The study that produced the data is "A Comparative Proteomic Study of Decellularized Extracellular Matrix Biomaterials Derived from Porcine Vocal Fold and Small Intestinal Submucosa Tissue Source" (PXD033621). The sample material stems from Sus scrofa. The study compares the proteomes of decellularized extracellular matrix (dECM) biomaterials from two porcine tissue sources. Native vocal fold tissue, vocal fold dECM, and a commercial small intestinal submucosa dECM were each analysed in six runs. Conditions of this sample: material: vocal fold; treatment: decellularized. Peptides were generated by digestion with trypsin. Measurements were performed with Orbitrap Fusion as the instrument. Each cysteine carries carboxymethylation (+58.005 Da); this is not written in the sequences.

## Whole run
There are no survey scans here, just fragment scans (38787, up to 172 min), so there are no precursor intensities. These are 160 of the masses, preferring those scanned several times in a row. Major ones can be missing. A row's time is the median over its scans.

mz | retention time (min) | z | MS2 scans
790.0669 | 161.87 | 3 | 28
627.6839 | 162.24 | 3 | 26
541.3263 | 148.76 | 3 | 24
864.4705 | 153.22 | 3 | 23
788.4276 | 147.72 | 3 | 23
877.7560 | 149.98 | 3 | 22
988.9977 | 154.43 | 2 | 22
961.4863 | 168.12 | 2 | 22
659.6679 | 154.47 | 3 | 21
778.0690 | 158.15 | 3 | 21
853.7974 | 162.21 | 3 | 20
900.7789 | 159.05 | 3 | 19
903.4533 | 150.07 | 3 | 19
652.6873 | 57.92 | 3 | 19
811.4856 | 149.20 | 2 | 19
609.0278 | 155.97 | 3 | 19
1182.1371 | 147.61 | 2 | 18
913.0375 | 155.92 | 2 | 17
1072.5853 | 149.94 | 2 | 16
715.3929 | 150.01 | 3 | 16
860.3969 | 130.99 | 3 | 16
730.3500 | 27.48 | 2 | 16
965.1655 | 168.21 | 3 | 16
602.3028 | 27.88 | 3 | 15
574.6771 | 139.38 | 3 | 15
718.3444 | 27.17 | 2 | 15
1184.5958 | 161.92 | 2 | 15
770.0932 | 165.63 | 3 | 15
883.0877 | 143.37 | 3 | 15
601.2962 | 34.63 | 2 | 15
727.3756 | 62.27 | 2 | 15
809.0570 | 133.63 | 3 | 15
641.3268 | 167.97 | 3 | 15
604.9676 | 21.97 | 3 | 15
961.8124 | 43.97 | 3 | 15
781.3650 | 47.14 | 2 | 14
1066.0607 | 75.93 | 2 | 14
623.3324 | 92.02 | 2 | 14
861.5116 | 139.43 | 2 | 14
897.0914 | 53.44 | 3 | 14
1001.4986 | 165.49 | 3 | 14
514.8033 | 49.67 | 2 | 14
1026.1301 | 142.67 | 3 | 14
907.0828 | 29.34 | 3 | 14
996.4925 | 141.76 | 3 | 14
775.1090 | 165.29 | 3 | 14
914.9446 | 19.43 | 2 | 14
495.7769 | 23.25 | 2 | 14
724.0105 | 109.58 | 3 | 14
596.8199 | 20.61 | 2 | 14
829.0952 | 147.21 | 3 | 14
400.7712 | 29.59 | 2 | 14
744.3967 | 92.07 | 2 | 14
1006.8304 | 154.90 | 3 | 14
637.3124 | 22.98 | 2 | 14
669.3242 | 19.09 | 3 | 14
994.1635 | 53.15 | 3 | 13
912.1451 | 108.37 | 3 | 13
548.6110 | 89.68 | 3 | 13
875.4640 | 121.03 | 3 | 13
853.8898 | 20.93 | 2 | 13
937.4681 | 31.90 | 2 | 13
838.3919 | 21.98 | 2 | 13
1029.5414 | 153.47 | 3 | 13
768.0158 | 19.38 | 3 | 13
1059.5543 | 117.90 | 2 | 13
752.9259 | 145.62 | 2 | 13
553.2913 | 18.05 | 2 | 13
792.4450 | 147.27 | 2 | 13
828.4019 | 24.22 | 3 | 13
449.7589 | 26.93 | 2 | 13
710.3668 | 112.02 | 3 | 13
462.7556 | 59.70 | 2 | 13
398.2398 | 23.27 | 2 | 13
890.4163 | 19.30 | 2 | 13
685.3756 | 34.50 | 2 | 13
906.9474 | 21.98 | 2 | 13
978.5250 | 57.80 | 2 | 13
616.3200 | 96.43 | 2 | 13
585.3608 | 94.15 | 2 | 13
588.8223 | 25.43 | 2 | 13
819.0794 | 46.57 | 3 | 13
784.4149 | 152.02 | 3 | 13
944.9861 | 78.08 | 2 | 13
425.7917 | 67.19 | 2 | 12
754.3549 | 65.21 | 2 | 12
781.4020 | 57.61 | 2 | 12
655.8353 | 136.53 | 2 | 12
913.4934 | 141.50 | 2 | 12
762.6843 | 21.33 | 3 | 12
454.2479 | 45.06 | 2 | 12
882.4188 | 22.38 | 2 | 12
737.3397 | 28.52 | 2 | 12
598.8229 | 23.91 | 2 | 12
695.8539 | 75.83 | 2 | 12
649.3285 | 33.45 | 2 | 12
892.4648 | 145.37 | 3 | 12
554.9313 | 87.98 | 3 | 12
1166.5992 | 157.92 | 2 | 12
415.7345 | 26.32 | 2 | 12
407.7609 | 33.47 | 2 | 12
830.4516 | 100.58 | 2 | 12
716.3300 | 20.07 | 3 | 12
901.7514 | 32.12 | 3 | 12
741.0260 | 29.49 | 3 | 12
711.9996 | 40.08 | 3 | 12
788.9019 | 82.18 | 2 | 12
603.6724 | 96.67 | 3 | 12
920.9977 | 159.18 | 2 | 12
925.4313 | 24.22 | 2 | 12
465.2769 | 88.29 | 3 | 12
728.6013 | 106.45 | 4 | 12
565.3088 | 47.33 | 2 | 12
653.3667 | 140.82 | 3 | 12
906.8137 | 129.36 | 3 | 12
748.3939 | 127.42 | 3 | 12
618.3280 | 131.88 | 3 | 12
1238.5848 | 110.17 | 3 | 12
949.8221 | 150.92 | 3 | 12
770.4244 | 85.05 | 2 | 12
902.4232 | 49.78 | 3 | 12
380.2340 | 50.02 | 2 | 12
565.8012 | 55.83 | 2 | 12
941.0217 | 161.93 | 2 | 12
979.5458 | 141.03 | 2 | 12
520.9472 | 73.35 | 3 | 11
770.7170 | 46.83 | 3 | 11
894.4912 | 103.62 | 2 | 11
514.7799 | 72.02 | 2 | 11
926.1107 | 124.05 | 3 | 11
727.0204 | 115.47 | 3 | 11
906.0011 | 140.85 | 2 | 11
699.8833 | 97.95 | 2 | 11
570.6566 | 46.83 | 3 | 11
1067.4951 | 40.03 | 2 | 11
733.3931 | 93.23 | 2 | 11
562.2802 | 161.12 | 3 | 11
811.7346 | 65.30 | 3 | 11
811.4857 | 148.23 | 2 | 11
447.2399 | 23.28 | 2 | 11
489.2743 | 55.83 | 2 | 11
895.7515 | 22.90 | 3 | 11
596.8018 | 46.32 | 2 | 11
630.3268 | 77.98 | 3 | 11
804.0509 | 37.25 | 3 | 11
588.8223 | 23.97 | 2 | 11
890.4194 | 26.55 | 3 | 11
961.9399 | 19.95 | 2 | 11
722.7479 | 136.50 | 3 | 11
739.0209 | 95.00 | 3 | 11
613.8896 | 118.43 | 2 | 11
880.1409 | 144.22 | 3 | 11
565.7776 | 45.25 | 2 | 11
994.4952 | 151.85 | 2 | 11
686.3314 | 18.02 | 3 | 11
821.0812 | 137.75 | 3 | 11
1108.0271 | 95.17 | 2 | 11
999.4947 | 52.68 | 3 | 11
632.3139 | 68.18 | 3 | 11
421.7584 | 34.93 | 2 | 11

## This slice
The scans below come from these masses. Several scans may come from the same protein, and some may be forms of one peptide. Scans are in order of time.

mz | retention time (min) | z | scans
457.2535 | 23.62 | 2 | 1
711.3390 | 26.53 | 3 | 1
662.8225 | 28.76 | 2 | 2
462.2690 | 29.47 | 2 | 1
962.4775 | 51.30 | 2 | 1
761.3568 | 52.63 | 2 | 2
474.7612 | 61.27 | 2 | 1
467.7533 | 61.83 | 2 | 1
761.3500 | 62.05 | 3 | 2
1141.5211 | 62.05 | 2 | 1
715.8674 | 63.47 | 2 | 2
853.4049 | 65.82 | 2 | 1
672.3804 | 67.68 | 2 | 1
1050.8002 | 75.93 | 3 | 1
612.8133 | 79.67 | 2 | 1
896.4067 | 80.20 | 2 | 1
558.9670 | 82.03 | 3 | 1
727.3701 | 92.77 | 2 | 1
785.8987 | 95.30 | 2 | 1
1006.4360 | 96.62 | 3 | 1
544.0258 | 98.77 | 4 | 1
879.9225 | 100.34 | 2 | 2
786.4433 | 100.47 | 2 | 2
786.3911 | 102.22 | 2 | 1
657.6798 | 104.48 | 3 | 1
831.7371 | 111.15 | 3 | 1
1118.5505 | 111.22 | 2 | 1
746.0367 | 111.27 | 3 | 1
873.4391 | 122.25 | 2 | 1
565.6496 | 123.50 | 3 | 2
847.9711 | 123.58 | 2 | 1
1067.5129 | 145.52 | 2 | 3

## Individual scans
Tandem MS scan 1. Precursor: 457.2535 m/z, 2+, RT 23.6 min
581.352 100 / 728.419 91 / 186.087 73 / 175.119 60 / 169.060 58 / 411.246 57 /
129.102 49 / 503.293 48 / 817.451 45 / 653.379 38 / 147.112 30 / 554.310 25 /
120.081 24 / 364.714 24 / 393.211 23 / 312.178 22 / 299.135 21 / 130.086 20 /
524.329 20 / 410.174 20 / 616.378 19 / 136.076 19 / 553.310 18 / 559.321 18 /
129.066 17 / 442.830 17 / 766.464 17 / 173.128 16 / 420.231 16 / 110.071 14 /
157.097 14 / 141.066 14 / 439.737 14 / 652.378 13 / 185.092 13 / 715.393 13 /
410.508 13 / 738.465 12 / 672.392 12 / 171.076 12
Ions assigned: 175.119 (y1 +R), 312.178 (y2 +H), 411.246 (y3 +V), 524.329 (y4 +I), 581.352 (y5 +G), 728.419 (y6 +F), 364.714 (y6^2+), 186.087 (b2 +GQ), 420.231 (y7-17^2+), 169.060 (b2-17), 110.071 (imm(H)), 120.081 (imm(F))
Candidate peptides:
* GQFGIVHR, probability 99%

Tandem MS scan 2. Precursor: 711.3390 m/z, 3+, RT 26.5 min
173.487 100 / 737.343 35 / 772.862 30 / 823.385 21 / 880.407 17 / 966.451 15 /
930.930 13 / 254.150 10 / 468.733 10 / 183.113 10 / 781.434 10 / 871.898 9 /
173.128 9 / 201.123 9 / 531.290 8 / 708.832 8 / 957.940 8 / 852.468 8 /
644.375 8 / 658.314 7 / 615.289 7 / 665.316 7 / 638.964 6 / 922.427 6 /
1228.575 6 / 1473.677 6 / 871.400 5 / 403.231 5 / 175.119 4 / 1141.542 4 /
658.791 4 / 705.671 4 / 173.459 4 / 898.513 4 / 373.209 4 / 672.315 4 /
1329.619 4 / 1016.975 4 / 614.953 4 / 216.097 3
Ions assigned: 175.119 (y1 +R), 403.231 (y3 +VE), 531.290 (y4 +Q), 644.375 (y5 +L), 781.434 (y6 +H), 852.468 (y7 +A), 1141.542 (y9 +CQ), 1228.575 (y10 +S), 1329.619 (y11 +T), 665.316 (y11^2+), 708.832 (y12^2+ +S), 1473.677 (y13 +G), 737.343 (y13^2+), 772.862 (y14^2+ +A), 823.385 (y15^2+ +T), 880.407 (y16^2+ +N), 930.930 (y17^2+ +T), 966.451 (y18^2+ +A), 1016.975 (y19^2+ +T), 201.123 (b2 +VT), 373.209 (b4 +AT), 871.400 (y16-18^2+), 871.898 (y16-17^2+), 957.940 (y18-17^2+), 183.113 (b2-18), 254.150 (b3-18), 173.128 (a2), 705.671 (precursor-17^3+), 216.097 (TN internal)
Candidate peptides:
* VTATNTAGSTSCQAHLQVER, probability 99%

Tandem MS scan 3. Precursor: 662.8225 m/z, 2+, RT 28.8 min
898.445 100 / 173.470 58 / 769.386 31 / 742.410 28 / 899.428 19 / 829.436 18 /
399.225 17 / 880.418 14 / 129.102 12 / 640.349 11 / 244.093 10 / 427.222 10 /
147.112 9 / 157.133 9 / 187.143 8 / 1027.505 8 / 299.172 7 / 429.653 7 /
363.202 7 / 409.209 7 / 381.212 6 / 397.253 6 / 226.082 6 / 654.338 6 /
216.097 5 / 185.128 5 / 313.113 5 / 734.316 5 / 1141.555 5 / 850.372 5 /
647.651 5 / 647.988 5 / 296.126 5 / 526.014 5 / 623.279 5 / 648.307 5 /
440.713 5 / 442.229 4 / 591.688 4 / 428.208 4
Ions assigned: 147.112 (y1 +K), 397.253 (y3 +HI), 640.349 (y5 +DQ), 769.386 (y6 +E), 427.222 (b4), 129.102 (y1-18), 880.418 (y7-18), 440.713 (y7-18^2+), 296.126 (b3-18), 409.209 (b4-18), 399.225 (a4)
Candidate peptides:
* (-17.03)-QTTIEEDQHIK, probability 99%

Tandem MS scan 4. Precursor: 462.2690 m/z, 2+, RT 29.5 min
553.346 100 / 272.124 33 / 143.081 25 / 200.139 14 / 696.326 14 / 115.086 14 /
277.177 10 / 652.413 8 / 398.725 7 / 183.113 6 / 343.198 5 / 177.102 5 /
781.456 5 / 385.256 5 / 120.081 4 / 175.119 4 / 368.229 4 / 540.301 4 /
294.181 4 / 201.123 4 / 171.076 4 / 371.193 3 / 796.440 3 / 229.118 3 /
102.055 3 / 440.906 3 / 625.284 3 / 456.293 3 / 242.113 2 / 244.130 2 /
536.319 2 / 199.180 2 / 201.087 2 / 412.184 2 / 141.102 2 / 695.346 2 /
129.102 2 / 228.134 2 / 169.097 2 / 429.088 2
Ions assigned: 175.119 (y1 +R), 385.256 (y3 +PI), 456.293 (y4 +A), 553.346 (y5 +P), 277.177 (y5^2+), 652.413 (y6 +V), 781.456 (y7 +E), 143.081 (b2 +AA), 272.124 (b3 +E), 371.193 (b4 +V), 368.229 (y3-17), 536.319 (y5-17), 115.086 (a2), 244.130 (a3), 343.198 (a4), 141.102 (PA-28 internal), 169.097 (PA internal), 201.087 (AE internal), 201.123 (EV-28 internal), 229.118 (EV internal), 102.055 (imm(E))
Candidate peptides:
* AAEVPAPIR, probability 99%

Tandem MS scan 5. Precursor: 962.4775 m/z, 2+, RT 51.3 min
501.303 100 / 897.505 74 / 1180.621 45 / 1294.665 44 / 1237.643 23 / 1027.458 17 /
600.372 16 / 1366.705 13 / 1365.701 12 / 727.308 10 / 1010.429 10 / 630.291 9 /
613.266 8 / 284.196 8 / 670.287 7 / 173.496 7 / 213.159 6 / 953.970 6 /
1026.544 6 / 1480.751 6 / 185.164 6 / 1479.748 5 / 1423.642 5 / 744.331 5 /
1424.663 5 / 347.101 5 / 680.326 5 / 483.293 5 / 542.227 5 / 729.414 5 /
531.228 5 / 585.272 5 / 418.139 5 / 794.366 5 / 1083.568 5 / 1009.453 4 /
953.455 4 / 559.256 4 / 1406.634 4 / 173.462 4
Ions assigned: 501.303 (y5), 600.372 (y6 +V), 729.414 (y7 +E), 897.505 (y9 +PA), 1026.544 (y10 +E), 1083.568 (y11 +G), 1180.621 (y12 +P), 1237.643 (y13 +G), 1294.665 (y14 +G), 1365.701 (y15 +A), 1479.748 (y16 +N), 213.159 (b2 +VL), 284.196 (b3 +A), 559.256 (b5 +CN), 630.291 (b6 +A), 744.331 (b8 +GG), 1027.458 (b11 +PGE), 1423.642 (b15), 483.293 (y5-18), 542.227 (b5-17), 613.266 (b6-17), 670.287 (b7-17), 727.308 (b8-17), 1010.429 (b11-17), 1406.634 (b15-17), 185.164 (a2), 953.970 (precursor-17^2+), 347.101 (ACN internal), 418.139 (ACNA internal), 1366.705 (y15 isotope), 1480.751 (y16 isotope)
Candidate peptides:
* VLACNAGGPGEPAEVPGTVK, probability 99%

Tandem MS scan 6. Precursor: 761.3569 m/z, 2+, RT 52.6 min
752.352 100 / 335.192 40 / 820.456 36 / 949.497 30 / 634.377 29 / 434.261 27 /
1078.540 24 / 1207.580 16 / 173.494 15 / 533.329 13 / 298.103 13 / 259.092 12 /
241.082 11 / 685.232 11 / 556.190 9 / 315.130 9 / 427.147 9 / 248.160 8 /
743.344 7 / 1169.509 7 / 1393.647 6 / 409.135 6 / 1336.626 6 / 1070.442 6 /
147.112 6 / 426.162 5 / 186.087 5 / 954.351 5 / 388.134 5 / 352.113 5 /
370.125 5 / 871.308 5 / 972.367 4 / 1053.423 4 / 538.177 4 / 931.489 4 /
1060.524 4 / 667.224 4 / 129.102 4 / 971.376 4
Ions assigned: 147.112 (y1 +K), 248.160 (y2 +T), 335.192 (y3 +S), 434.261 (y4 +V), 533.329 (y5 +V), 634.377 (y6 +T), 820.456 (y7 +W), 949.497 (y8 +E), 1078.540 (y9 +E), 1207.580 (y10 +E), 1336.626 (y11 +E), 1393.647 (y12 +G), 186.087 (b2 +QG), 315.130 (b3 +E), 129.102 (y1-18), 931.489 (y8-18), 1060.524 (y9-18), 298.103 (b3-17), 426.162 (b4-18), 427.147 (b4-17), 556.190 (b5-17), 685.232 (b6-17), 871.308 (b7-17), 971.376 (b8-18), 1070.442 (b9-18), 1169.509 (b10-18), 752.352 (precursor-18^2+), 241.082 (EE-18 internal), 259.092 (EE internal), 370.125 (EEE-18 internal), 388.134 (EEE internal)
Candidate peptides:
* QGEEEEWTVVSTK, probability 99%

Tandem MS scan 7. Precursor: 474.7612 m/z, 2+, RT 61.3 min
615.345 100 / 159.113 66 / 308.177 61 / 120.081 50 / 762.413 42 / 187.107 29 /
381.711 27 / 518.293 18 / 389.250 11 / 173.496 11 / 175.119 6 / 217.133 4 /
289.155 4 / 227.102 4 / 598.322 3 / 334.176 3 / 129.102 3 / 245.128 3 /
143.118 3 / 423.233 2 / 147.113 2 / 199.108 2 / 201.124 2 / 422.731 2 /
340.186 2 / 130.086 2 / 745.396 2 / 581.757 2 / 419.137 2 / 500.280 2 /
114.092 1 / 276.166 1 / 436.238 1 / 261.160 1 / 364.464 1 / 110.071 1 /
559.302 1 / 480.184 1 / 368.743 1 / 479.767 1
Ions assigned: 175.119 (y1 +R), 276.166 (y2 +T), 389.250 (y3 +L), 518.293 (y4 +E), 615.345 (y5 +P), 308.177 (y5^2+), 762.413 (y6 +F), 381.711 (y6^2+), 187.107 (b2 +SV), 334.176 (b3 +F), 500.280 (y4-18), 598.322 (y5-17), 422.731 (y7-17^2+), 159.113 (a2), 199.108 (PE-28 internal), 217.133 (FP-28 internal), 227.102 (PE internal), 245.128 (FP internal), 340.186 (PEL internal), 120.081 (imm(F))
Candidate peptides:
* SVFPELTR, probability 99%

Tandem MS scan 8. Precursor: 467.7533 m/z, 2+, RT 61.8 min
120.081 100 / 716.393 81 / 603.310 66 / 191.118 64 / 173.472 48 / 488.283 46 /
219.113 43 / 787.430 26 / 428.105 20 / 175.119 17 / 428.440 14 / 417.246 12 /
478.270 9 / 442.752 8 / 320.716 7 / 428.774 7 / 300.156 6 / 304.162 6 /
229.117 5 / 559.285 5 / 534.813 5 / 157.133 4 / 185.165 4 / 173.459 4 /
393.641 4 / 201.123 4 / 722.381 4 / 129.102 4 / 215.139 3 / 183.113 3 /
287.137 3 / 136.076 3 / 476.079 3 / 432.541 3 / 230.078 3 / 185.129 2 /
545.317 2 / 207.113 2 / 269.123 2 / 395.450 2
Ions assigned: 175.119 (y1 +R), 304.162 (y2 +E), 417.246 (y3 +I), 488.283 (y4 +A), 603.310 (y5 +D), 716.393 (y6 +L), 787.430 (y7 +A), 219.113 (b2 +FA), 287.137 (y2-17), 191.118 (a2), 157.133 (AL-28 internal), 185.129 (AL internal), 201.123 (LD-28 internal), 229.117 (LD internal), 300.156 (ALD internal), 120.081 (imm(F))
Candidate peptides:
* FALDAIER, probability 99%

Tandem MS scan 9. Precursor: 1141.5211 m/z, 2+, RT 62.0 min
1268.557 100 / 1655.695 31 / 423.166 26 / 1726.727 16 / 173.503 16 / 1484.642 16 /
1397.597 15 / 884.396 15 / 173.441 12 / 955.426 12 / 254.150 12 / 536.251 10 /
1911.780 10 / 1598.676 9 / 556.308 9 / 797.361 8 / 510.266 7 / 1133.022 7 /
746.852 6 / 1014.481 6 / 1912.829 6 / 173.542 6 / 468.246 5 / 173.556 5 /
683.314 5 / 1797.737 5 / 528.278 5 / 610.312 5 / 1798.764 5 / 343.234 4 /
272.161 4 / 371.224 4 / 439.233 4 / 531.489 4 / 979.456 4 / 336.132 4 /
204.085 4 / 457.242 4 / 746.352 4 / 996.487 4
Ions assigned: 336.132 (y2 +CR), 423.166 (y3 +S), 536.251 (y4 +I), 683.314 (y5 +F), 797.361 (y6 +N), 884.396 (y7 +S), 955.426 (y8 +A), 1268.557 (y11 +PSE), 1397.597 (y12 +E), 1484.642 (y13 +S), 1598.676 (y14 +N), 1655.695 (y15 +G), 1726.727 (y16 +A), 272.161 (b3 +VTA), 371.224 (b4 +V), 556.308 (b6 +NA), 1014.481 (b11), 254.150 (b3-18), 468.246 (b5-17), 610.312 (b7-17), 996.487 (b11-18), 343.234 (a4), 1133.022 (precursor-17^2+)
Candidate peptides:
* VTAVNAAGNSEPSEASNFISCR, probability 99%

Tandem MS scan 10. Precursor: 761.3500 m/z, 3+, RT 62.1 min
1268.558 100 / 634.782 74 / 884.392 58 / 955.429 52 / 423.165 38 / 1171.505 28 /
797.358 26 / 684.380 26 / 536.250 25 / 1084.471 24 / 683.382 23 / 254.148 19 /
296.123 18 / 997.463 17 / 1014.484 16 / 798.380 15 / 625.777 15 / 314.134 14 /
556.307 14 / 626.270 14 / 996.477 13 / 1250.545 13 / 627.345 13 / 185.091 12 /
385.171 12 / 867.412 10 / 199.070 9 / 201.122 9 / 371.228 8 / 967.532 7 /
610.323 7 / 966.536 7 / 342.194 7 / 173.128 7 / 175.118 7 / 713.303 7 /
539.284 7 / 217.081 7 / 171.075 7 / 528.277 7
Same neutral mass as scan 9, in a different charge state and at about the same time. The peaks in common include that scan's b6, b11, y3, y4, y6, y7, y8 and y11.
Ions assigned: 175.118 (y1 +R), 423.165 (y3 +SC), 536.250 (y4 +I), 797.358 (y6 +NF), 884.392 (y7 +S), 955.429 (y8 +A), 1084.471 (y9 +E), 1171.505 (y10 +S), 1268.558 (y11 +P), 634.782 (y11^2+), 201.122 (b2 +VT), 371.228 (b4 +AV), 556.307 (b6 +NA), 627.345 (b7 +A), 1014.484 (b11), 1250.545 (y11-18), 625.777 (y11-18^2+), 626.270 (y11-17^2+), 254.148 (b3-18), 539.284 (b6-17), 610.323 (b7-17), 996.477 (b11-18), 997.463 (b11-17), 173.128 (a2), 185.091 (PS internal), 199.070 (SE-18 internal), 217.081 (SE internal), 296.123 (SEP-18 internal), 314.134 (SEP internal), 385.171 (PSEA internal)
Candidate peptides:
* VTAVNAAGNSEPSEASNFISCR, probability 99%

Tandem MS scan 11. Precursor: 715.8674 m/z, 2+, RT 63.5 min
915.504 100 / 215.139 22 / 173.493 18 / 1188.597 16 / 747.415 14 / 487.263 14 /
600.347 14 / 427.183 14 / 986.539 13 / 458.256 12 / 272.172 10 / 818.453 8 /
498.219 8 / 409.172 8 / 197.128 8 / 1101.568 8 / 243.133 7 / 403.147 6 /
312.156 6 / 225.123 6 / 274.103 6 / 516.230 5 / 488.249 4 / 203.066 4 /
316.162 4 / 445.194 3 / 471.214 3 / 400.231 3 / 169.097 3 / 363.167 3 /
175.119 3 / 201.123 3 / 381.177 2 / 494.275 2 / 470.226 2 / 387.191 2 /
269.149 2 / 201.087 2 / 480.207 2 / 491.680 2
Ions assigned: 175.119 (y1 +R), 272.172 (y2 +P), 400.231 (y3 +Q), 487.263 (y4 +S), 600.347 (y5 +I), 747.415 (y6 +F), 818.453 (y7 +A), 915.504 (y8 +P), 458.256 (y8^2+), 986.539 (y9 +A), 1101.568 (y10 +D), 1188.597 (y11 +S), 243.133 (b2 +EL), 445.194 (b4 +SD), 516.230 (b5 +A), 225.123 (b2-18), 312.156 (b3-18), 427.183 (b4-18), 498.219 (b5-18), 215.139 (a2), 169.097 (AP internal), 201.123 (LS internal), 203.066 (SD internal), 274.103 (SDA internal), 387.191 (LSDA internal)
Candidate peptides:
* ELSDAPAFISQPR, probability 99%

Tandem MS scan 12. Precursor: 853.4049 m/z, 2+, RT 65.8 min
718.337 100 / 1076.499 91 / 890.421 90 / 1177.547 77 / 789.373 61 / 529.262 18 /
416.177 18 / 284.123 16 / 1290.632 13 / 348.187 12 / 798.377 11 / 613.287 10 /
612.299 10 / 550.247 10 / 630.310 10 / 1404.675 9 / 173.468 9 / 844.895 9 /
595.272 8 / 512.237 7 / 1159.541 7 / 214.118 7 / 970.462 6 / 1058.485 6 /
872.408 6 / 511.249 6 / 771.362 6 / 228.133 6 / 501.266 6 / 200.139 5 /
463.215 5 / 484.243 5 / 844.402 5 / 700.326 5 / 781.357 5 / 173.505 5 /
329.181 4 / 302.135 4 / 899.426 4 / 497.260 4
Ions assigned: 348.187 (y4), 463.215 (y5 +D), 550.247 (y6 +S), 718.337 (y8 +PA), 789.373 (y9 +A), 890.421 (y10 +T), 1076.499 (y11 +W), 1177.547 (y12 +T), 1290.632 (y13 +L), 1404.675 (y14 +N), 302.135 (b3 +DSV), 416.177 (b4 +N), 529.262 (b5 +L), 630.310 (b6 +T), 700.326 (y8-18), 771.362 (y9-18), 872.408 (y10-18), 1058.485 (y11-18), 1159.541 (y12-18), 284.123 (b3-18), 511.249 (b5-18), 512.237 (b5-17), 612.299 (b6-18), 613.287 (b6-17), 798.377 (b7-18), 899.426 (b8-18), 970.462 (b9-18), 501.266 (a5), 844.402 (precursor-18^2+), 844.895 (precursor-17^2+), 200.139 (NL-28 internal), 214.118 (VN internal), 228.133 (NL internal), 329.181 (NLT internal)
Candidate peptides:
* DSVNLTWTAPASDGGSK, probability 99%

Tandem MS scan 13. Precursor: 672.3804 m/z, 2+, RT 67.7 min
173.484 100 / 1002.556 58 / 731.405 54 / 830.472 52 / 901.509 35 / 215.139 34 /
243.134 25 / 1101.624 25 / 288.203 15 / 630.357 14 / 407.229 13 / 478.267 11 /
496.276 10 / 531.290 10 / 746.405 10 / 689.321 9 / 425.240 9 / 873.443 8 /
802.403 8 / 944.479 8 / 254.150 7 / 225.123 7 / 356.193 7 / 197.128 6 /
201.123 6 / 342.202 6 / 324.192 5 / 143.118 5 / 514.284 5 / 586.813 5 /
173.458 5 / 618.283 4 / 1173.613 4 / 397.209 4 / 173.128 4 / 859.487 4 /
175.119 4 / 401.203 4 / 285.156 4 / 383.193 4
Ions assigned: 175.119 (y1 +R), 288.203 (y2 +L), 531.290 (y4 +QD), 630.357 (y5 +V), 731.405 (y6 +T), 830.472 (y7 +V), 901.509 (y8 +A), 1002.556 (y9 +T), 1101.624 (y10 +V), 243.134 (b2 +EI), 342.202 (b3 +V), 514.284 (b5 +TA), 407.229 (y7-17^2+), 225.123 (b2-18), 324.192 (b3-18), 425.240 (b4-18), 496.276 (b5-18), 215.139 (a2), 173.128 (VT-28 internal), 201.123 (VT internal)
Candidate peptides:
* EIVTAVTVQDLR, probability 99%
Probable second peptide in the scan: ASLEAAIADAEQR [z=2] - 401.203 (b4), 618.283 (y5), 689.321 (y6), 802.403 (y7), 873.443 (y8), 944.479 (y9)

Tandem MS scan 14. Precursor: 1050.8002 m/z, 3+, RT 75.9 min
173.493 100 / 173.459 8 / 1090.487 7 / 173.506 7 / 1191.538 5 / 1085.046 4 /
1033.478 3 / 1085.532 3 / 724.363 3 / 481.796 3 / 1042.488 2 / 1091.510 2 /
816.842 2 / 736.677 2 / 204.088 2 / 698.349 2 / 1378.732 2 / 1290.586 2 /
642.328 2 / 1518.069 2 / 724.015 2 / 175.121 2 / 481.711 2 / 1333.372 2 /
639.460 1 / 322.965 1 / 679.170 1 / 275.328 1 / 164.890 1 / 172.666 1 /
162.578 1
Ions assigned: 175.121 (y1 +R), 698.349 (y6), 1033.478 (y9 +GDY), 1090.487 (y10 +G), 1191.538 (y11 +T), 1290.586 (y12 +V), 816.842 (b15^2+)
Candidate peptides:
* AVCTNYKGEASDYATLDVTGGDYTTYASR, probability 90%

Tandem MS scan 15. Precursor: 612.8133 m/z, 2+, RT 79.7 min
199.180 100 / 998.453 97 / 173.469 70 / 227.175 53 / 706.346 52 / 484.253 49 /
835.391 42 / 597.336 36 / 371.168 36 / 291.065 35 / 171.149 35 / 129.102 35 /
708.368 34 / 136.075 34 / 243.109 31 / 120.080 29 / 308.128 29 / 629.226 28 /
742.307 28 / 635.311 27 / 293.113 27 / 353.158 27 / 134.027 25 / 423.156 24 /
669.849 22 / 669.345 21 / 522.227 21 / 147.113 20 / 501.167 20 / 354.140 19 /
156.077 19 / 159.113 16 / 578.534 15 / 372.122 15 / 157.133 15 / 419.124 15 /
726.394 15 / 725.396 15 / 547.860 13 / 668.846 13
Ions assigned: 147.113 (y1 +K), 308.128 (y2 +C), 423.156 (y3 +D), 522.227 (y4 +V), 635.311 (y5 +L), 706.346 (y6 +A), 835.391 (y7 +E), 998.453 (y8 +Y), 227.175 (b2 +LL), 129.102 (y1-18), 199.180 (a2), 136.075 (imm(Y))
Candidate peptides:
* LLYEALVDCK, probability 99%

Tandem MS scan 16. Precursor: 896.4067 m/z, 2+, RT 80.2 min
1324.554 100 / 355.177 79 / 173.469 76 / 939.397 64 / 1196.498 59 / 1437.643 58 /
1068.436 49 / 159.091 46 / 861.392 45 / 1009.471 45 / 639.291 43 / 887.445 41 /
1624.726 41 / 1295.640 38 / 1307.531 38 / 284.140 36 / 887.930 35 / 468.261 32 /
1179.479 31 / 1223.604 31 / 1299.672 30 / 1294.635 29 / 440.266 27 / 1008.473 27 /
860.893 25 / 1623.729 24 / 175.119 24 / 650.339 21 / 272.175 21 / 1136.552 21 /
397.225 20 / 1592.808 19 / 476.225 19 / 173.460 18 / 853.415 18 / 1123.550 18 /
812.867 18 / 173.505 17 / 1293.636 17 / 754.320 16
Ions assigned: 175.119 (y1 +R), 476.225 (y3 +WD), 639.291 (y4 +Y), 754.320 (y5 +D), 939.397 (y7 +GQ), 1068.436 (y8 +E), 1196.498 (y9 +Q), 1324.554 (y10 +Q), 1437.643 (y11 +I), 1623.729 (y12 +W), 860.893 (y13^2+ +P), 355.177 (b3 +APW), 468.261 (b4 +I), 853.415 (b7 +QQE), 1179.479 (y9-17), 1307.531 (y10-17), 440.266 (a4), 284.140 (PW internal), 397.225 (PWI internal), 159.091 (imm(W)), 861.392 (y13^2+ isotope), 1624.726 (y12 isotope)
Candidate peptides:
* APWIQQEGQDYWDR, probability 99%

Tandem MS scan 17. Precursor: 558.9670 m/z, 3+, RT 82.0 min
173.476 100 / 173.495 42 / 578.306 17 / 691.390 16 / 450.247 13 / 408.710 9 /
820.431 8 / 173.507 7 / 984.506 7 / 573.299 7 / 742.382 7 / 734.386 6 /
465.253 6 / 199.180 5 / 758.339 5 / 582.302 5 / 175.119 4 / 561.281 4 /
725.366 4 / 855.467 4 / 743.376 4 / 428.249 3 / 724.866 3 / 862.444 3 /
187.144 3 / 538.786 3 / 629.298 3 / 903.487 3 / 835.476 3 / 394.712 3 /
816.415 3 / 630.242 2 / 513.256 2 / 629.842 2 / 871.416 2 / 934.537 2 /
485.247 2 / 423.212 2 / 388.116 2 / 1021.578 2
Ions assigned: 175.119 (y1 +R), 450.247 (y3 +FQ), 578.306 (y4 +Q), 691.390 (y5 +L), 820.431 (y6 +E), 724.866 (y11^2+), 742.382 (b6), 855.467 (b7 +L), 984.506 (b8 +E), 561.281 (y4-17), 199.180 (a2), 388.116 (PCE internal), 630.242 (PCELE internal), 725.366 (y11^2+ isotope)
Candidate peptides:
* LLKPCELELQFQR, probability 99%

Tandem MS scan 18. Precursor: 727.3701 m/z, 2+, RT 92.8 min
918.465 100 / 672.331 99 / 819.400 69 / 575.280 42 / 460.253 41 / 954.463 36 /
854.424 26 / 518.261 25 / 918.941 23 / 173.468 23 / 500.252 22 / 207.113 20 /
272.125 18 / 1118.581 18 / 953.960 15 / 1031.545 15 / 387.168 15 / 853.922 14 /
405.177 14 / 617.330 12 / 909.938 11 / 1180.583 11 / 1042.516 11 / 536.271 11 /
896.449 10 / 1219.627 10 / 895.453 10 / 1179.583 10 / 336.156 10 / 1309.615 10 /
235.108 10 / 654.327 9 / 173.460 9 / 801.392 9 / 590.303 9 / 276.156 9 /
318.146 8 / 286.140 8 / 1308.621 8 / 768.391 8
Ions assigned: 460.253 (y4), 575.280 (y5 +N(+0.98)), 672.331 (y6 +P), 819.400 (y7 +F), 918.465 (y8 +V), 1031.545 (y9 +L), 1118.581 (y10 +S), 1219.627 (y11 +T), 235.108 (b2 +SF), 336.156 (b3 +T), 536.271 (b5 +SL), 654.327 (y6-18), 801.392 (y7-18), 318.146 (b3-18), 405.177 (b4-18), 518.261 (b5-18), 617.330 (b6-18), 207.113 (a2), 272.125 (N(+0.98)GV internal), 286.140 (GVE internal)
Candidate peptides:
* SFTSLVFPN(+0.98)GVER, probability 99%

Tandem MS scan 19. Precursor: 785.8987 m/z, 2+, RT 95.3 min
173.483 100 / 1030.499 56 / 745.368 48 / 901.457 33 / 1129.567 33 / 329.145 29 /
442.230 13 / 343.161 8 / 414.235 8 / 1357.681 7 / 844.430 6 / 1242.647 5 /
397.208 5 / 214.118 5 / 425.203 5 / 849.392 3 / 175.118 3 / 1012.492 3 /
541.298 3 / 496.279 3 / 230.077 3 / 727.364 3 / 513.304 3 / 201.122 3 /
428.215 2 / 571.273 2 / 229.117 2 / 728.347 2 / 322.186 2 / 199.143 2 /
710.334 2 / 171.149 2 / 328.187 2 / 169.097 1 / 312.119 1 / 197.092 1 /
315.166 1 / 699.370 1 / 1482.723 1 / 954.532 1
Ions assigned: 175.118 (y1 +R), 322.186 (y2 +F), 745.368 (y5 +PYY), 844.430 (y6 +V), 901.457 (y7 +G), 1030.499 (y8 +E), 1129.567 (y9 +V), 1242.647 (y10 +L), 1357.681 (y11 +D), 214.118 (b2 +VN), 329.145 (b3 +D), 442.230 (b4 +L), 541.298 (b5 +V), 727.364 (b7 +EG), 728.347 (y5-17), 1012.492 (y8-18), 197.092 (b2-17), 312.119 (b3-17), 425.203 (b4-17), 710.334 (b7-17), 414.235 (a4), 513.304 (a5), 699.370 (a7), 201.122 (DL-28 internal), 229.117 (DL internal), 230.077 (ND internal), 328.187 (DLV internal), 343.161 (NDL internal)
Candidate peptides:
* VNDLVEGVPYYFR, probability 99%

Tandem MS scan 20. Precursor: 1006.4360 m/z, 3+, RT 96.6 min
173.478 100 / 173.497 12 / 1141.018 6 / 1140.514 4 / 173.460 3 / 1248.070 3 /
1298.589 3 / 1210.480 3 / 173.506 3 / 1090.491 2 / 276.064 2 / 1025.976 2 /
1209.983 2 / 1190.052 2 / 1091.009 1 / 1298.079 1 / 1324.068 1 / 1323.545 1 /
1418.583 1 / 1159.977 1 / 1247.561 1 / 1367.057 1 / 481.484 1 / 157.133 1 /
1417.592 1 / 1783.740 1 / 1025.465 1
Ions assigned: 1025.465 (y17^2+), 1140.514 (y19^2+ +TE), 1190.052 (y20^2+ +V), 1247.561 (y21^2+ +D), 1298.079 (y22^2+ +T), 276.064 (b2 +CN), 1141.018 (y19^2+ isotope), 1248.070 (y21^2+ isotope), 1298.589 (y22^2+ isotope)
Candidate peptides:
* CNFTDVTECQYTVTGLSPGDRYEFR, probability 90%

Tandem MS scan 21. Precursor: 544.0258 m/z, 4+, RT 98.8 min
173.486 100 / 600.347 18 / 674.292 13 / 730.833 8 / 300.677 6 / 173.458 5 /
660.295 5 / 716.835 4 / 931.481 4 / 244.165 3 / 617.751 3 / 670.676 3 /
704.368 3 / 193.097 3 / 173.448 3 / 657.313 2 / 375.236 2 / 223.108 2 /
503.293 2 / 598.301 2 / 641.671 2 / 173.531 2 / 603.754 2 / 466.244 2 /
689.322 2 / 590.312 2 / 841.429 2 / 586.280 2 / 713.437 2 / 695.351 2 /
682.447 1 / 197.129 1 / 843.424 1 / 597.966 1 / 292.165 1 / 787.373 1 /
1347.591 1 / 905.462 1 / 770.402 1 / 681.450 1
Ions assigned: 375.236 (y3 +VTR), 503.293 (y4 +Q), 600.347 (y5 +P), 300.677 (y5^2+), 713.437 (y6 +I), 841.429 (y15^2+), 905.462 (y16^2+ +Q), 1347.591 (b12), 292.165 (y5-17^2+), 689.322 (b6-18), 223.108 (a2)
Candidate peptides:
* YSIQNTDSSSLLIIPQVTR + a calcium ion in place of two protons (+37.947 Da) (site open), probability 40%

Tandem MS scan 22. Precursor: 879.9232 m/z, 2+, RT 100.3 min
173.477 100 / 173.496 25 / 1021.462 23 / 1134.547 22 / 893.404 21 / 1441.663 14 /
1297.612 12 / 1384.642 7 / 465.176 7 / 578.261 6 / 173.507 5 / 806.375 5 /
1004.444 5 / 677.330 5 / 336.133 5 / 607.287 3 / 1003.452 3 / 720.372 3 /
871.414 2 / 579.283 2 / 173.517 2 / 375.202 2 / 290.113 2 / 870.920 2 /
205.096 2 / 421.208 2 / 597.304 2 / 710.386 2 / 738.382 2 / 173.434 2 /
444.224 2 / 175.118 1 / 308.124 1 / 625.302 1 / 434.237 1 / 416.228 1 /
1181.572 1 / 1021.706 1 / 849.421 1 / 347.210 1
Ions assigned: 175.118 (y1 +R), 336.133 (y2 +C), 465.176 (y3 +E), 578.261 (y4 +I), 677.330 (y5 +V), 806.375 (y6 +E), 893.404 (y7 +S), 1021.462 (y8 +Q), 1134.547 (y9 +L), 1297.612 (y10 +Y), 1384.642 (y11 +S), 1441.663 (y12 +G), 205.096 (b2 +FG), 375.202 (b4 +IG), 625.302 (b6 +SY), 738.382 (b7 +L), 1181.572 (b11), 1003.452 (y8-18), 1004.444 (y8-17), 444.224 (b5-18), 607.287 (b6-18), 720.372 (b7-18), 849.421 (b8-17), 347.210 (a4), 597.304 (a6), 710.386 (a7), 870.920 (precursor-18^2+), 871.414 (precursor-17^2+), 290.113 (GSY-18 internal), 308.124 (GSY internal), 421.208 (IGSY internal)
Candidate peptides:
* FGIGSYLQSEVIECR, probability 99%

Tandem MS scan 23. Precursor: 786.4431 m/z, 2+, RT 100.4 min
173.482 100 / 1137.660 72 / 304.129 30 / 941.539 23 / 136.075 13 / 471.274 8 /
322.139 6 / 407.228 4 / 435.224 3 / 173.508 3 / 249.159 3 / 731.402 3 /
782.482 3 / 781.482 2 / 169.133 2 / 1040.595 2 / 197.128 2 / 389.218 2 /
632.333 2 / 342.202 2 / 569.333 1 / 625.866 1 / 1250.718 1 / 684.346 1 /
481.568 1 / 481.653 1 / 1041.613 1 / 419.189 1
Ions assigned: 632.333 (y5), 731.402 (y6 +V), 941.539 (y8 +PI), 471.274 (y8^2+), 1040.595 (y9 +V), 1137.660 (y10 +P), 569.333 (y10^2+), 322.139 (b3 +GTY), 435.224 (b4 +I), 304.129 (b3-18), 407.228 (a4), 169.133 (PV-28 internal), 197.128 (PV internal), 136.075 (imm(Y))
Candidate peptides:
* GTYIPVPIVSELQR, probability 90%

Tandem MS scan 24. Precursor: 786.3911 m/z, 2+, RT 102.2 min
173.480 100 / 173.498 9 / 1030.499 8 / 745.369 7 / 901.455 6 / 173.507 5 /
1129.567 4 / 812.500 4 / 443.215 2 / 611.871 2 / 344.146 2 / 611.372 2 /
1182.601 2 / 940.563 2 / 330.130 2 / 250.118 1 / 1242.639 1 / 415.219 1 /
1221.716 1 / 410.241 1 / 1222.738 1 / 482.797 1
Relative to scan 19, the neutral mass is about 0.98 Da heavier. Shared peaks include scan 19's y5, y7, y8, y9 and y10. Moved by the same mass: that scan's b3 to 330.130, b4 to 443.215.
Ions assigned: 745.369 (y5), 901.455 (y7 +GV), 1030.499 (y8 +E), 1129.567 (y9 +V), 1242.639 (y10 +L), 330.130 (b3 +VN(+0.98)D), 443.215 (b4 +L), 415.219 (a4)
Candidate peptides:
* VN(+0.98)DLVEGVPYYFR, probability 85%

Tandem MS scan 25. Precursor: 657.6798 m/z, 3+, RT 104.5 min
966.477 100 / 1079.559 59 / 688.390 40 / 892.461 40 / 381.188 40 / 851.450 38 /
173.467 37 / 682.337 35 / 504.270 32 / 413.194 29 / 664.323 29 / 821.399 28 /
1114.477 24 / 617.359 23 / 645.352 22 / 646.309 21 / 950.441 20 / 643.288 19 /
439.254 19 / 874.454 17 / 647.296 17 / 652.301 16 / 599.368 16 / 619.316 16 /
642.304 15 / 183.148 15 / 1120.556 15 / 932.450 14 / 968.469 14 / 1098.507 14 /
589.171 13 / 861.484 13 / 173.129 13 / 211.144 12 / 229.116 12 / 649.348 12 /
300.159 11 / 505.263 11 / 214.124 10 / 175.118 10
Ions assigned: 504.270 (y4), 617.359 (y5 +L), 688.390 (y6 +A), 851.450 (y7 +Y), 966.477 (y8 +D), 1079.559 (y9 +L), 645.352 (y11^2+ +PL), 413.194 (b3 +QHF), 682.337 (b6 +PAT), 892.461 (b8 +PL), 664.323 (b6-18), 381.188 (b7-18^2+), 874.454 (b8-18), 183.148 (PL-28 internal), 211.144 (PL internal), 439.254 (PLLD internal), 505.263 (LLDY internal)
Candidate peptides:
* QHFPATPLLDYALEVEK, probability 99%

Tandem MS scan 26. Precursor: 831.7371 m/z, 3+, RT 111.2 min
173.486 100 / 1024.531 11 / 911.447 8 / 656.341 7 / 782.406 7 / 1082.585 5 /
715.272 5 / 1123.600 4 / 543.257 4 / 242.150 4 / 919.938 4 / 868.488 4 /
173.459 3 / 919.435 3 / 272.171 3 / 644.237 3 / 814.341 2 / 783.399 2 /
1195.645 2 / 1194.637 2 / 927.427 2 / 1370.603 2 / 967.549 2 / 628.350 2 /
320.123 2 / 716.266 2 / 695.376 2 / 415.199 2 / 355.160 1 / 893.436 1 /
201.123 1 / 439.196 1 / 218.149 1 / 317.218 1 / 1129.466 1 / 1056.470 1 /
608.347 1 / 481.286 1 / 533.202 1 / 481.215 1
Ions assigned: 218.149 (y2 +AK), 317.218 (y3 +V), 608.347 (y5 +YQ), 695.376 (y6 +S), 782.406 (y7 +S), 911.447 (y8 +E), 1024.531 (y9 +I), 1123.600 (y10 +V), 1194.637 (y11 +A), 919.435 (y16^2+), 242.150 (b2 +LQ), 543.257 (b4 +WD), 656.341 (b5 +I), 1370.603 (b11), 201.123 (y2-17), 893.436 (y8-18), 355.160 (PEQ internal), 415.199 (WDI internal), 644.237 (PEQCQ internal), 715.272 (PEQCQA internal), 919.938 (y16^2+ isotope), 1195.645 (y11 isotope)
Candidate peptides:
* LQWDIPEQCQAVIESSYQVAK, probability 99%

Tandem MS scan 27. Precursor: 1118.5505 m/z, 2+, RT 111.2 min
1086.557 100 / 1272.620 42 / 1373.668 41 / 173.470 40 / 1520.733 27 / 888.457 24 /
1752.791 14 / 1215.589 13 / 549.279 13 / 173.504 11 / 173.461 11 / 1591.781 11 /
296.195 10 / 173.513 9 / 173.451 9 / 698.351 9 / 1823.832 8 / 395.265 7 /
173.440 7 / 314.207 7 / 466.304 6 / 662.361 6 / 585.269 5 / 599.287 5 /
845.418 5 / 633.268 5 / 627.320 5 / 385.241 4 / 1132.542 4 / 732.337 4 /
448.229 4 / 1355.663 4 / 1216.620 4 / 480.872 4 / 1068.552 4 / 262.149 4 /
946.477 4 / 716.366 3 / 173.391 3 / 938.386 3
Ions assigned: 262.149 (y2 +SR), 448.229 (y3 +W), 549.279 (y4 +T), 662.361 (y5 +I), 888.457 (y7 +PE), 1086.557 (y9 +PT), 1215.589 (y10 +E), 1272.620 (y11 +G), 1373.668 (y12 +T), 1520.733 (y13 +F), 1591.781 (y14 +A), 1752.791 (y15 +C), 1823.832 (y16 +A), 314.207 (b3 +VLT), 716.366 (b7), 1068.552 (y9-18), 1355.663 (y12-18), 296.195 (b3-18), 395.265 (b4-18), 466.304 (b5-18), 627.320 (b6-18), 698.351 (b7-18), 845.418 (b8-18), 946.477 (b9-18), 1132.542 (b11-18)
Candidate peptides:
* VLTVACAFTGEPTPEITWSR, probability 99%

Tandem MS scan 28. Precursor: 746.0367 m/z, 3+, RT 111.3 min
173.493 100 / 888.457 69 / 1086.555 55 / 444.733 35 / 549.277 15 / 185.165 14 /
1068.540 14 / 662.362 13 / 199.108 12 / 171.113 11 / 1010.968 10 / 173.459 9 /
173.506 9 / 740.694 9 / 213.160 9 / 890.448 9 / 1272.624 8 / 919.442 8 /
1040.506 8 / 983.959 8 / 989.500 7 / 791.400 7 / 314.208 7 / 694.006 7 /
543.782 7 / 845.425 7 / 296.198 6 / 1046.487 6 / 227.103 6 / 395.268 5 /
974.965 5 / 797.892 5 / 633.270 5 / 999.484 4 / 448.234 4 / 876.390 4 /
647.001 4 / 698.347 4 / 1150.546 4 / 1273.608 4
The same neutral mass as scan 27, at another charge and at about the same time. Recurring here: scan 27's b3, y3, y4, y5, y7, y9 and y11.
Ions assigned: 448.234 (y3 +WSR), 549.277 (y4 +T), 662.362 (y5 +I), 791.400 (y6 +E), 888.457 (y7 +P), 444.733 (y7^2+), 989.500 (y8 +T), 1086.555 (y9 +P), 543.782 (y9^2+), 1272.624 (y11 +GE), 213.160 (b2 +VL), 314.208 (b3 +T), 1150.546 (b11), 1068.540 (y9-18), 296.198 (b3-18), 395.268 (b4-18), 698.347 (b7-18), 845.425 (b8-18), 185.165 (a2), 171.113 (VA internal), 199.108 (PT internal), 227.103 (EP internal)
Candidate peptides:
* VLTVACAFTGEPTPEITWSR, probability 99%

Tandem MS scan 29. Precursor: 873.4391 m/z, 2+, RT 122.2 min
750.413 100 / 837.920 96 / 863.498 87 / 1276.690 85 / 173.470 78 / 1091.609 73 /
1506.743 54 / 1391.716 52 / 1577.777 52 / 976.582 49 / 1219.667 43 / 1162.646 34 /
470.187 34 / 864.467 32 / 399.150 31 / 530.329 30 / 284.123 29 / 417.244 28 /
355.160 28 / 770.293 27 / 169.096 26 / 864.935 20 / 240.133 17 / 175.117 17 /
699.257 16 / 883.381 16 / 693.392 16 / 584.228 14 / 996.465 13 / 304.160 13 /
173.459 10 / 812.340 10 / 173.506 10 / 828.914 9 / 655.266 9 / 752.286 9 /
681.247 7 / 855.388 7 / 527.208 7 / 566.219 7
Ions assigned: 175.117 (y1 +R), 304.160 (y2 +E), 417.244 (y3 +L), 530.329 (y4 +I), 693.392 (y5 +Y), 750.413 (y6 +G), 863.498 (y7 +L), 976.582 (y8 +I), 1091.609 (y9 +D), 1162.646 (y10 +A), 1219.667 (y11 +G), 1276.690 (y12 +G), 1391.716 (y13 +D), 1506.743 (y14 +D), 1577.777 (y15 +A), 837.920 (y16^2+ +P), 169.096 (b2 +AP), 240.133 (b3 +A), 355.160 (b4 +D), 470.187 (b5 +D), 527.208 (b6 +G), 584.228 (b7 +G), 655.266 (b8 +A), 770.293 (b9 +D), 883.381 (b10 +I), 996.465 (b11 +L), 828.914 (y16-18^2+), 566.219 (b7-18), 752.286 (b9-18), 855.388 (a10), 284.123 (PAD internal), 399.150 (PADD internal)
Candidate peptides:
* APADDGGADILGYILER, probability 99%

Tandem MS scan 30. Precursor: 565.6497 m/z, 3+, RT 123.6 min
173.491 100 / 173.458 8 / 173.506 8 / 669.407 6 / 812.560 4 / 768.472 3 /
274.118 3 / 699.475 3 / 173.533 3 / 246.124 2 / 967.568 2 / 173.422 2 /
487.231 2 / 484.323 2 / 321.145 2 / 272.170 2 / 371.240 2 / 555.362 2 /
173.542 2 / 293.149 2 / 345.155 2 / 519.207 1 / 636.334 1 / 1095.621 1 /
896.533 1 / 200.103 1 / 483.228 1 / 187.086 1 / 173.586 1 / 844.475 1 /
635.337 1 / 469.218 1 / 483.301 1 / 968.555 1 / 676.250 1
Ions assigned: 272.170 (y2 +PR), 371.240 (y3 +V), 484.323 (y4 +L), 555.362 (y5 +A), 669.407 (y6 +N), 768.472 (y7 +V), 896.533 (y8 +Q), 967.568 (y9 +A), 1095.621 (y10 +Q), 274.118 (b2 +SW), 345.155 (b3 +A), 487.231 (b5 +AA), 469.218 (b5-18), 246.124 (a2)
Candidate peptides:
* SWAAAIQAQVNALVPR, probability 99%

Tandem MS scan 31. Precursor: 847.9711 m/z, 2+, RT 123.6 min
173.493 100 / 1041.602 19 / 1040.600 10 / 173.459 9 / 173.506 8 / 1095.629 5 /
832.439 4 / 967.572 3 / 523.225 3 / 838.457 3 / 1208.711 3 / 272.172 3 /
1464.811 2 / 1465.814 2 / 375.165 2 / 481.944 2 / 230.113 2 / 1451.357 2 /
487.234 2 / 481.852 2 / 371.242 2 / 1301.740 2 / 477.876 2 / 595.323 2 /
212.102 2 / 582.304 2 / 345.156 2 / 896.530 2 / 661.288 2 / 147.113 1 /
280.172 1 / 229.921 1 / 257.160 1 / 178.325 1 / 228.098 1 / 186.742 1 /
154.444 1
The same neutral mass as scan 30, in a different charge state and at about the same time. Recurring here: scan 30's b3, b5, y2, y3, y8, y9 and y10.
Ions assigned: 272.172 (y2 +PR), 371.242 (y3 +V), 896.530 (y8), 967.572 (y9 +A), 1095.629 (y10 +Q), 1208.711 (y11 +I), 345.156 (b3 +SWA), 487.234 (b5 +AA), 582.304 (b6-18)
Candidate peptides:
* SWAAAIQAQVNALVPR, probability 90%

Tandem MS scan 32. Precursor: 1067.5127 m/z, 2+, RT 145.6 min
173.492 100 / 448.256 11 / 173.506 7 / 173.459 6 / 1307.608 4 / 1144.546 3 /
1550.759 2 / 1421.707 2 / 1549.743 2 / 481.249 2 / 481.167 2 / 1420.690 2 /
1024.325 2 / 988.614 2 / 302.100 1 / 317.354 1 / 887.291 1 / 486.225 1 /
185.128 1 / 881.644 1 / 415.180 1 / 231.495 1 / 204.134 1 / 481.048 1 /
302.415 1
Ions assigned: 204.134 (y2 +GK), 448.256 (y4 +PF), 1144.546 (y9), 1307.608 (y10 +Y), 1420.690 (y11 +L), 1549.743 (y12 +E), 185.128 (b2 +AL), 486.225 (b5 +ADD), 1550.759 (y12 isotope)
Candidate peptides:
* ALADDVELYCFQFLPFGK, probability 90%

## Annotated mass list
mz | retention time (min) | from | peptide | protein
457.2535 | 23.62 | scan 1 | GQFGIVHR | Titin (A0A480SN35)
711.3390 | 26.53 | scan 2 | VTATNTAGSTSCQAHLQVER | Titin (A0A480SN35)
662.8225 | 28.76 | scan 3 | (-17.03)-QTTIEEDQHIK | Titin (A0A480SN35)
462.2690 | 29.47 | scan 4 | AAEVPAPIR | Titin (A0A480SN35)
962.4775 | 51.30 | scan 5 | VLACNAGGPGEPAEVPGTVK | Titin (A0A480SN35)
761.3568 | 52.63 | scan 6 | QGEEEEWTVVSTK | Titin (A0A480SN35)
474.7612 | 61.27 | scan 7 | SVFPELTR | Titin (A0A480SN35)
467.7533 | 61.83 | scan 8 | FALDAIER | CPT1B
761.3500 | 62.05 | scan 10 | VTAVNAAGNSEPSEASNFISCR | Titin (A0A480SN35)
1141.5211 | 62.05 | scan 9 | VTAVNAAGNSEPSEASNFISCR | Titin (A0A480SN35)
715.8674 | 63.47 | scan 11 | ELSDAPAFISQPR | Titin (A0A480SN35)
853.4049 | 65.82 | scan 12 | DSVNLTWTAPASDGGSK | Titin (A0A480SN35)
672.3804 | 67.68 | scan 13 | EIVTAVTVQDLR | Titin (A0A480SN35)
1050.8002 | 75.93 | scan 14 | AVCTNYKGEASDYATLDVTGGDYTTYASR | Titin (A0A480SN35)
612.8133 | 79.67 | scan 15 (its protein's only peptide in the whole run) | LLYEALVDCK | EIF3M (rests on one peptide)
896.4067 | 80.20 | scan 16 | APWIQQEGQDYWDR | SLA-2
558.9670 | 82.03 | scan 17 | LLKPCELELQFQR | CPT1B
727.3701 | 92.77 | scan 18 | SFTSLVFPN(+0.98)GVER | Titin (A0A480SN35)
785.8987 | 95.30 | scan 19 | VNDLVEGVPYYFR | Titin (A0A480SN35)
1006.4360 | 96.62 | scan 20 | CNFTDVTECQYTVTGLSPGDRYEFR | Titin (A0A480SN35)
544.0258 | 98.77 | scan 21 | YSIQNTDSSSLLIIPQVTR with a calcium ion in place of two protons (+37.947 Da) (unlocalised) (only a guess) | Titin (A0A480SN35), if the peptide is right
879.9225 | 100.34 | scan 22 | FGIGSYLQSEVIECR | Titin (A0A480SN35)
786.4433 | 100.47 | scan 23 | GTYIPVPIVSELQR | F13A1
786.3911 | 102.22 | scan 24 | VN(+0.98)DLVEGVPYYFR | Titin (A0A480SN35)
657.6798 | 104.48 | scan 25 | QHFPATPLLDYALEVEK | ACLY
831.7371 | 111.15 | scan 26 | LQWDIPEQCQAVIESSYQVAK | CPT1B
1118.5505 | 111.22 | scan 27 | VLTVACAFTGEPTPEITWSR | Titin (A0A480SN35)
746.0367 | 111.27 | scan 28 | VLTVACAFTGEPTPEITWSR | Titin (A0A480SN35)
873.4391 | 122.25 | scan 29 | APADDGGADILGYILER | Titin (A0A480SN35)
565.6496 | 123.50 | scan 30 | SWAAAIQAQVNALVPR | SNTA1
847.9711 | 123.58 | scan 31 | SWAAAIQAQVNALVPR | SNTA1
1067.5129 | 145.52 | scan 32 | ALADDVELYCFQFLPFGK | CPT1B

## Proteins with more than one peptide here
- Scans 1, 2, 3, 4, 5, 6, 7, 9, 10, 11, 12, 13, 14, 18, 19, 20, 22, 24, 27, 28 and 29: 18 peptides of Titin (A0A480SN35). These scans cover residues 21982-21994, 22234-22242, 22678-22702, 23284-23296, 24090-24111, 24497-24508, 24687-24701, 24882-24901, 25026-25042, 25856-25868, 25911-25927, 26035-26042, 26643-26662, 26757-26767, 27221-27249, 27258-27265, 27919-27931 and 28034-28053 of its 28113 residues. Scan 21 may belong here too.
- Scans 8, 17, 26 and 32: 4 peptides of Carnitine O-palmitoyltransferase 1, muscle isoform (CPT1B, Q8HY46). These scans cover residues 354-366, 407-414 and 518-556 of its 772 residues.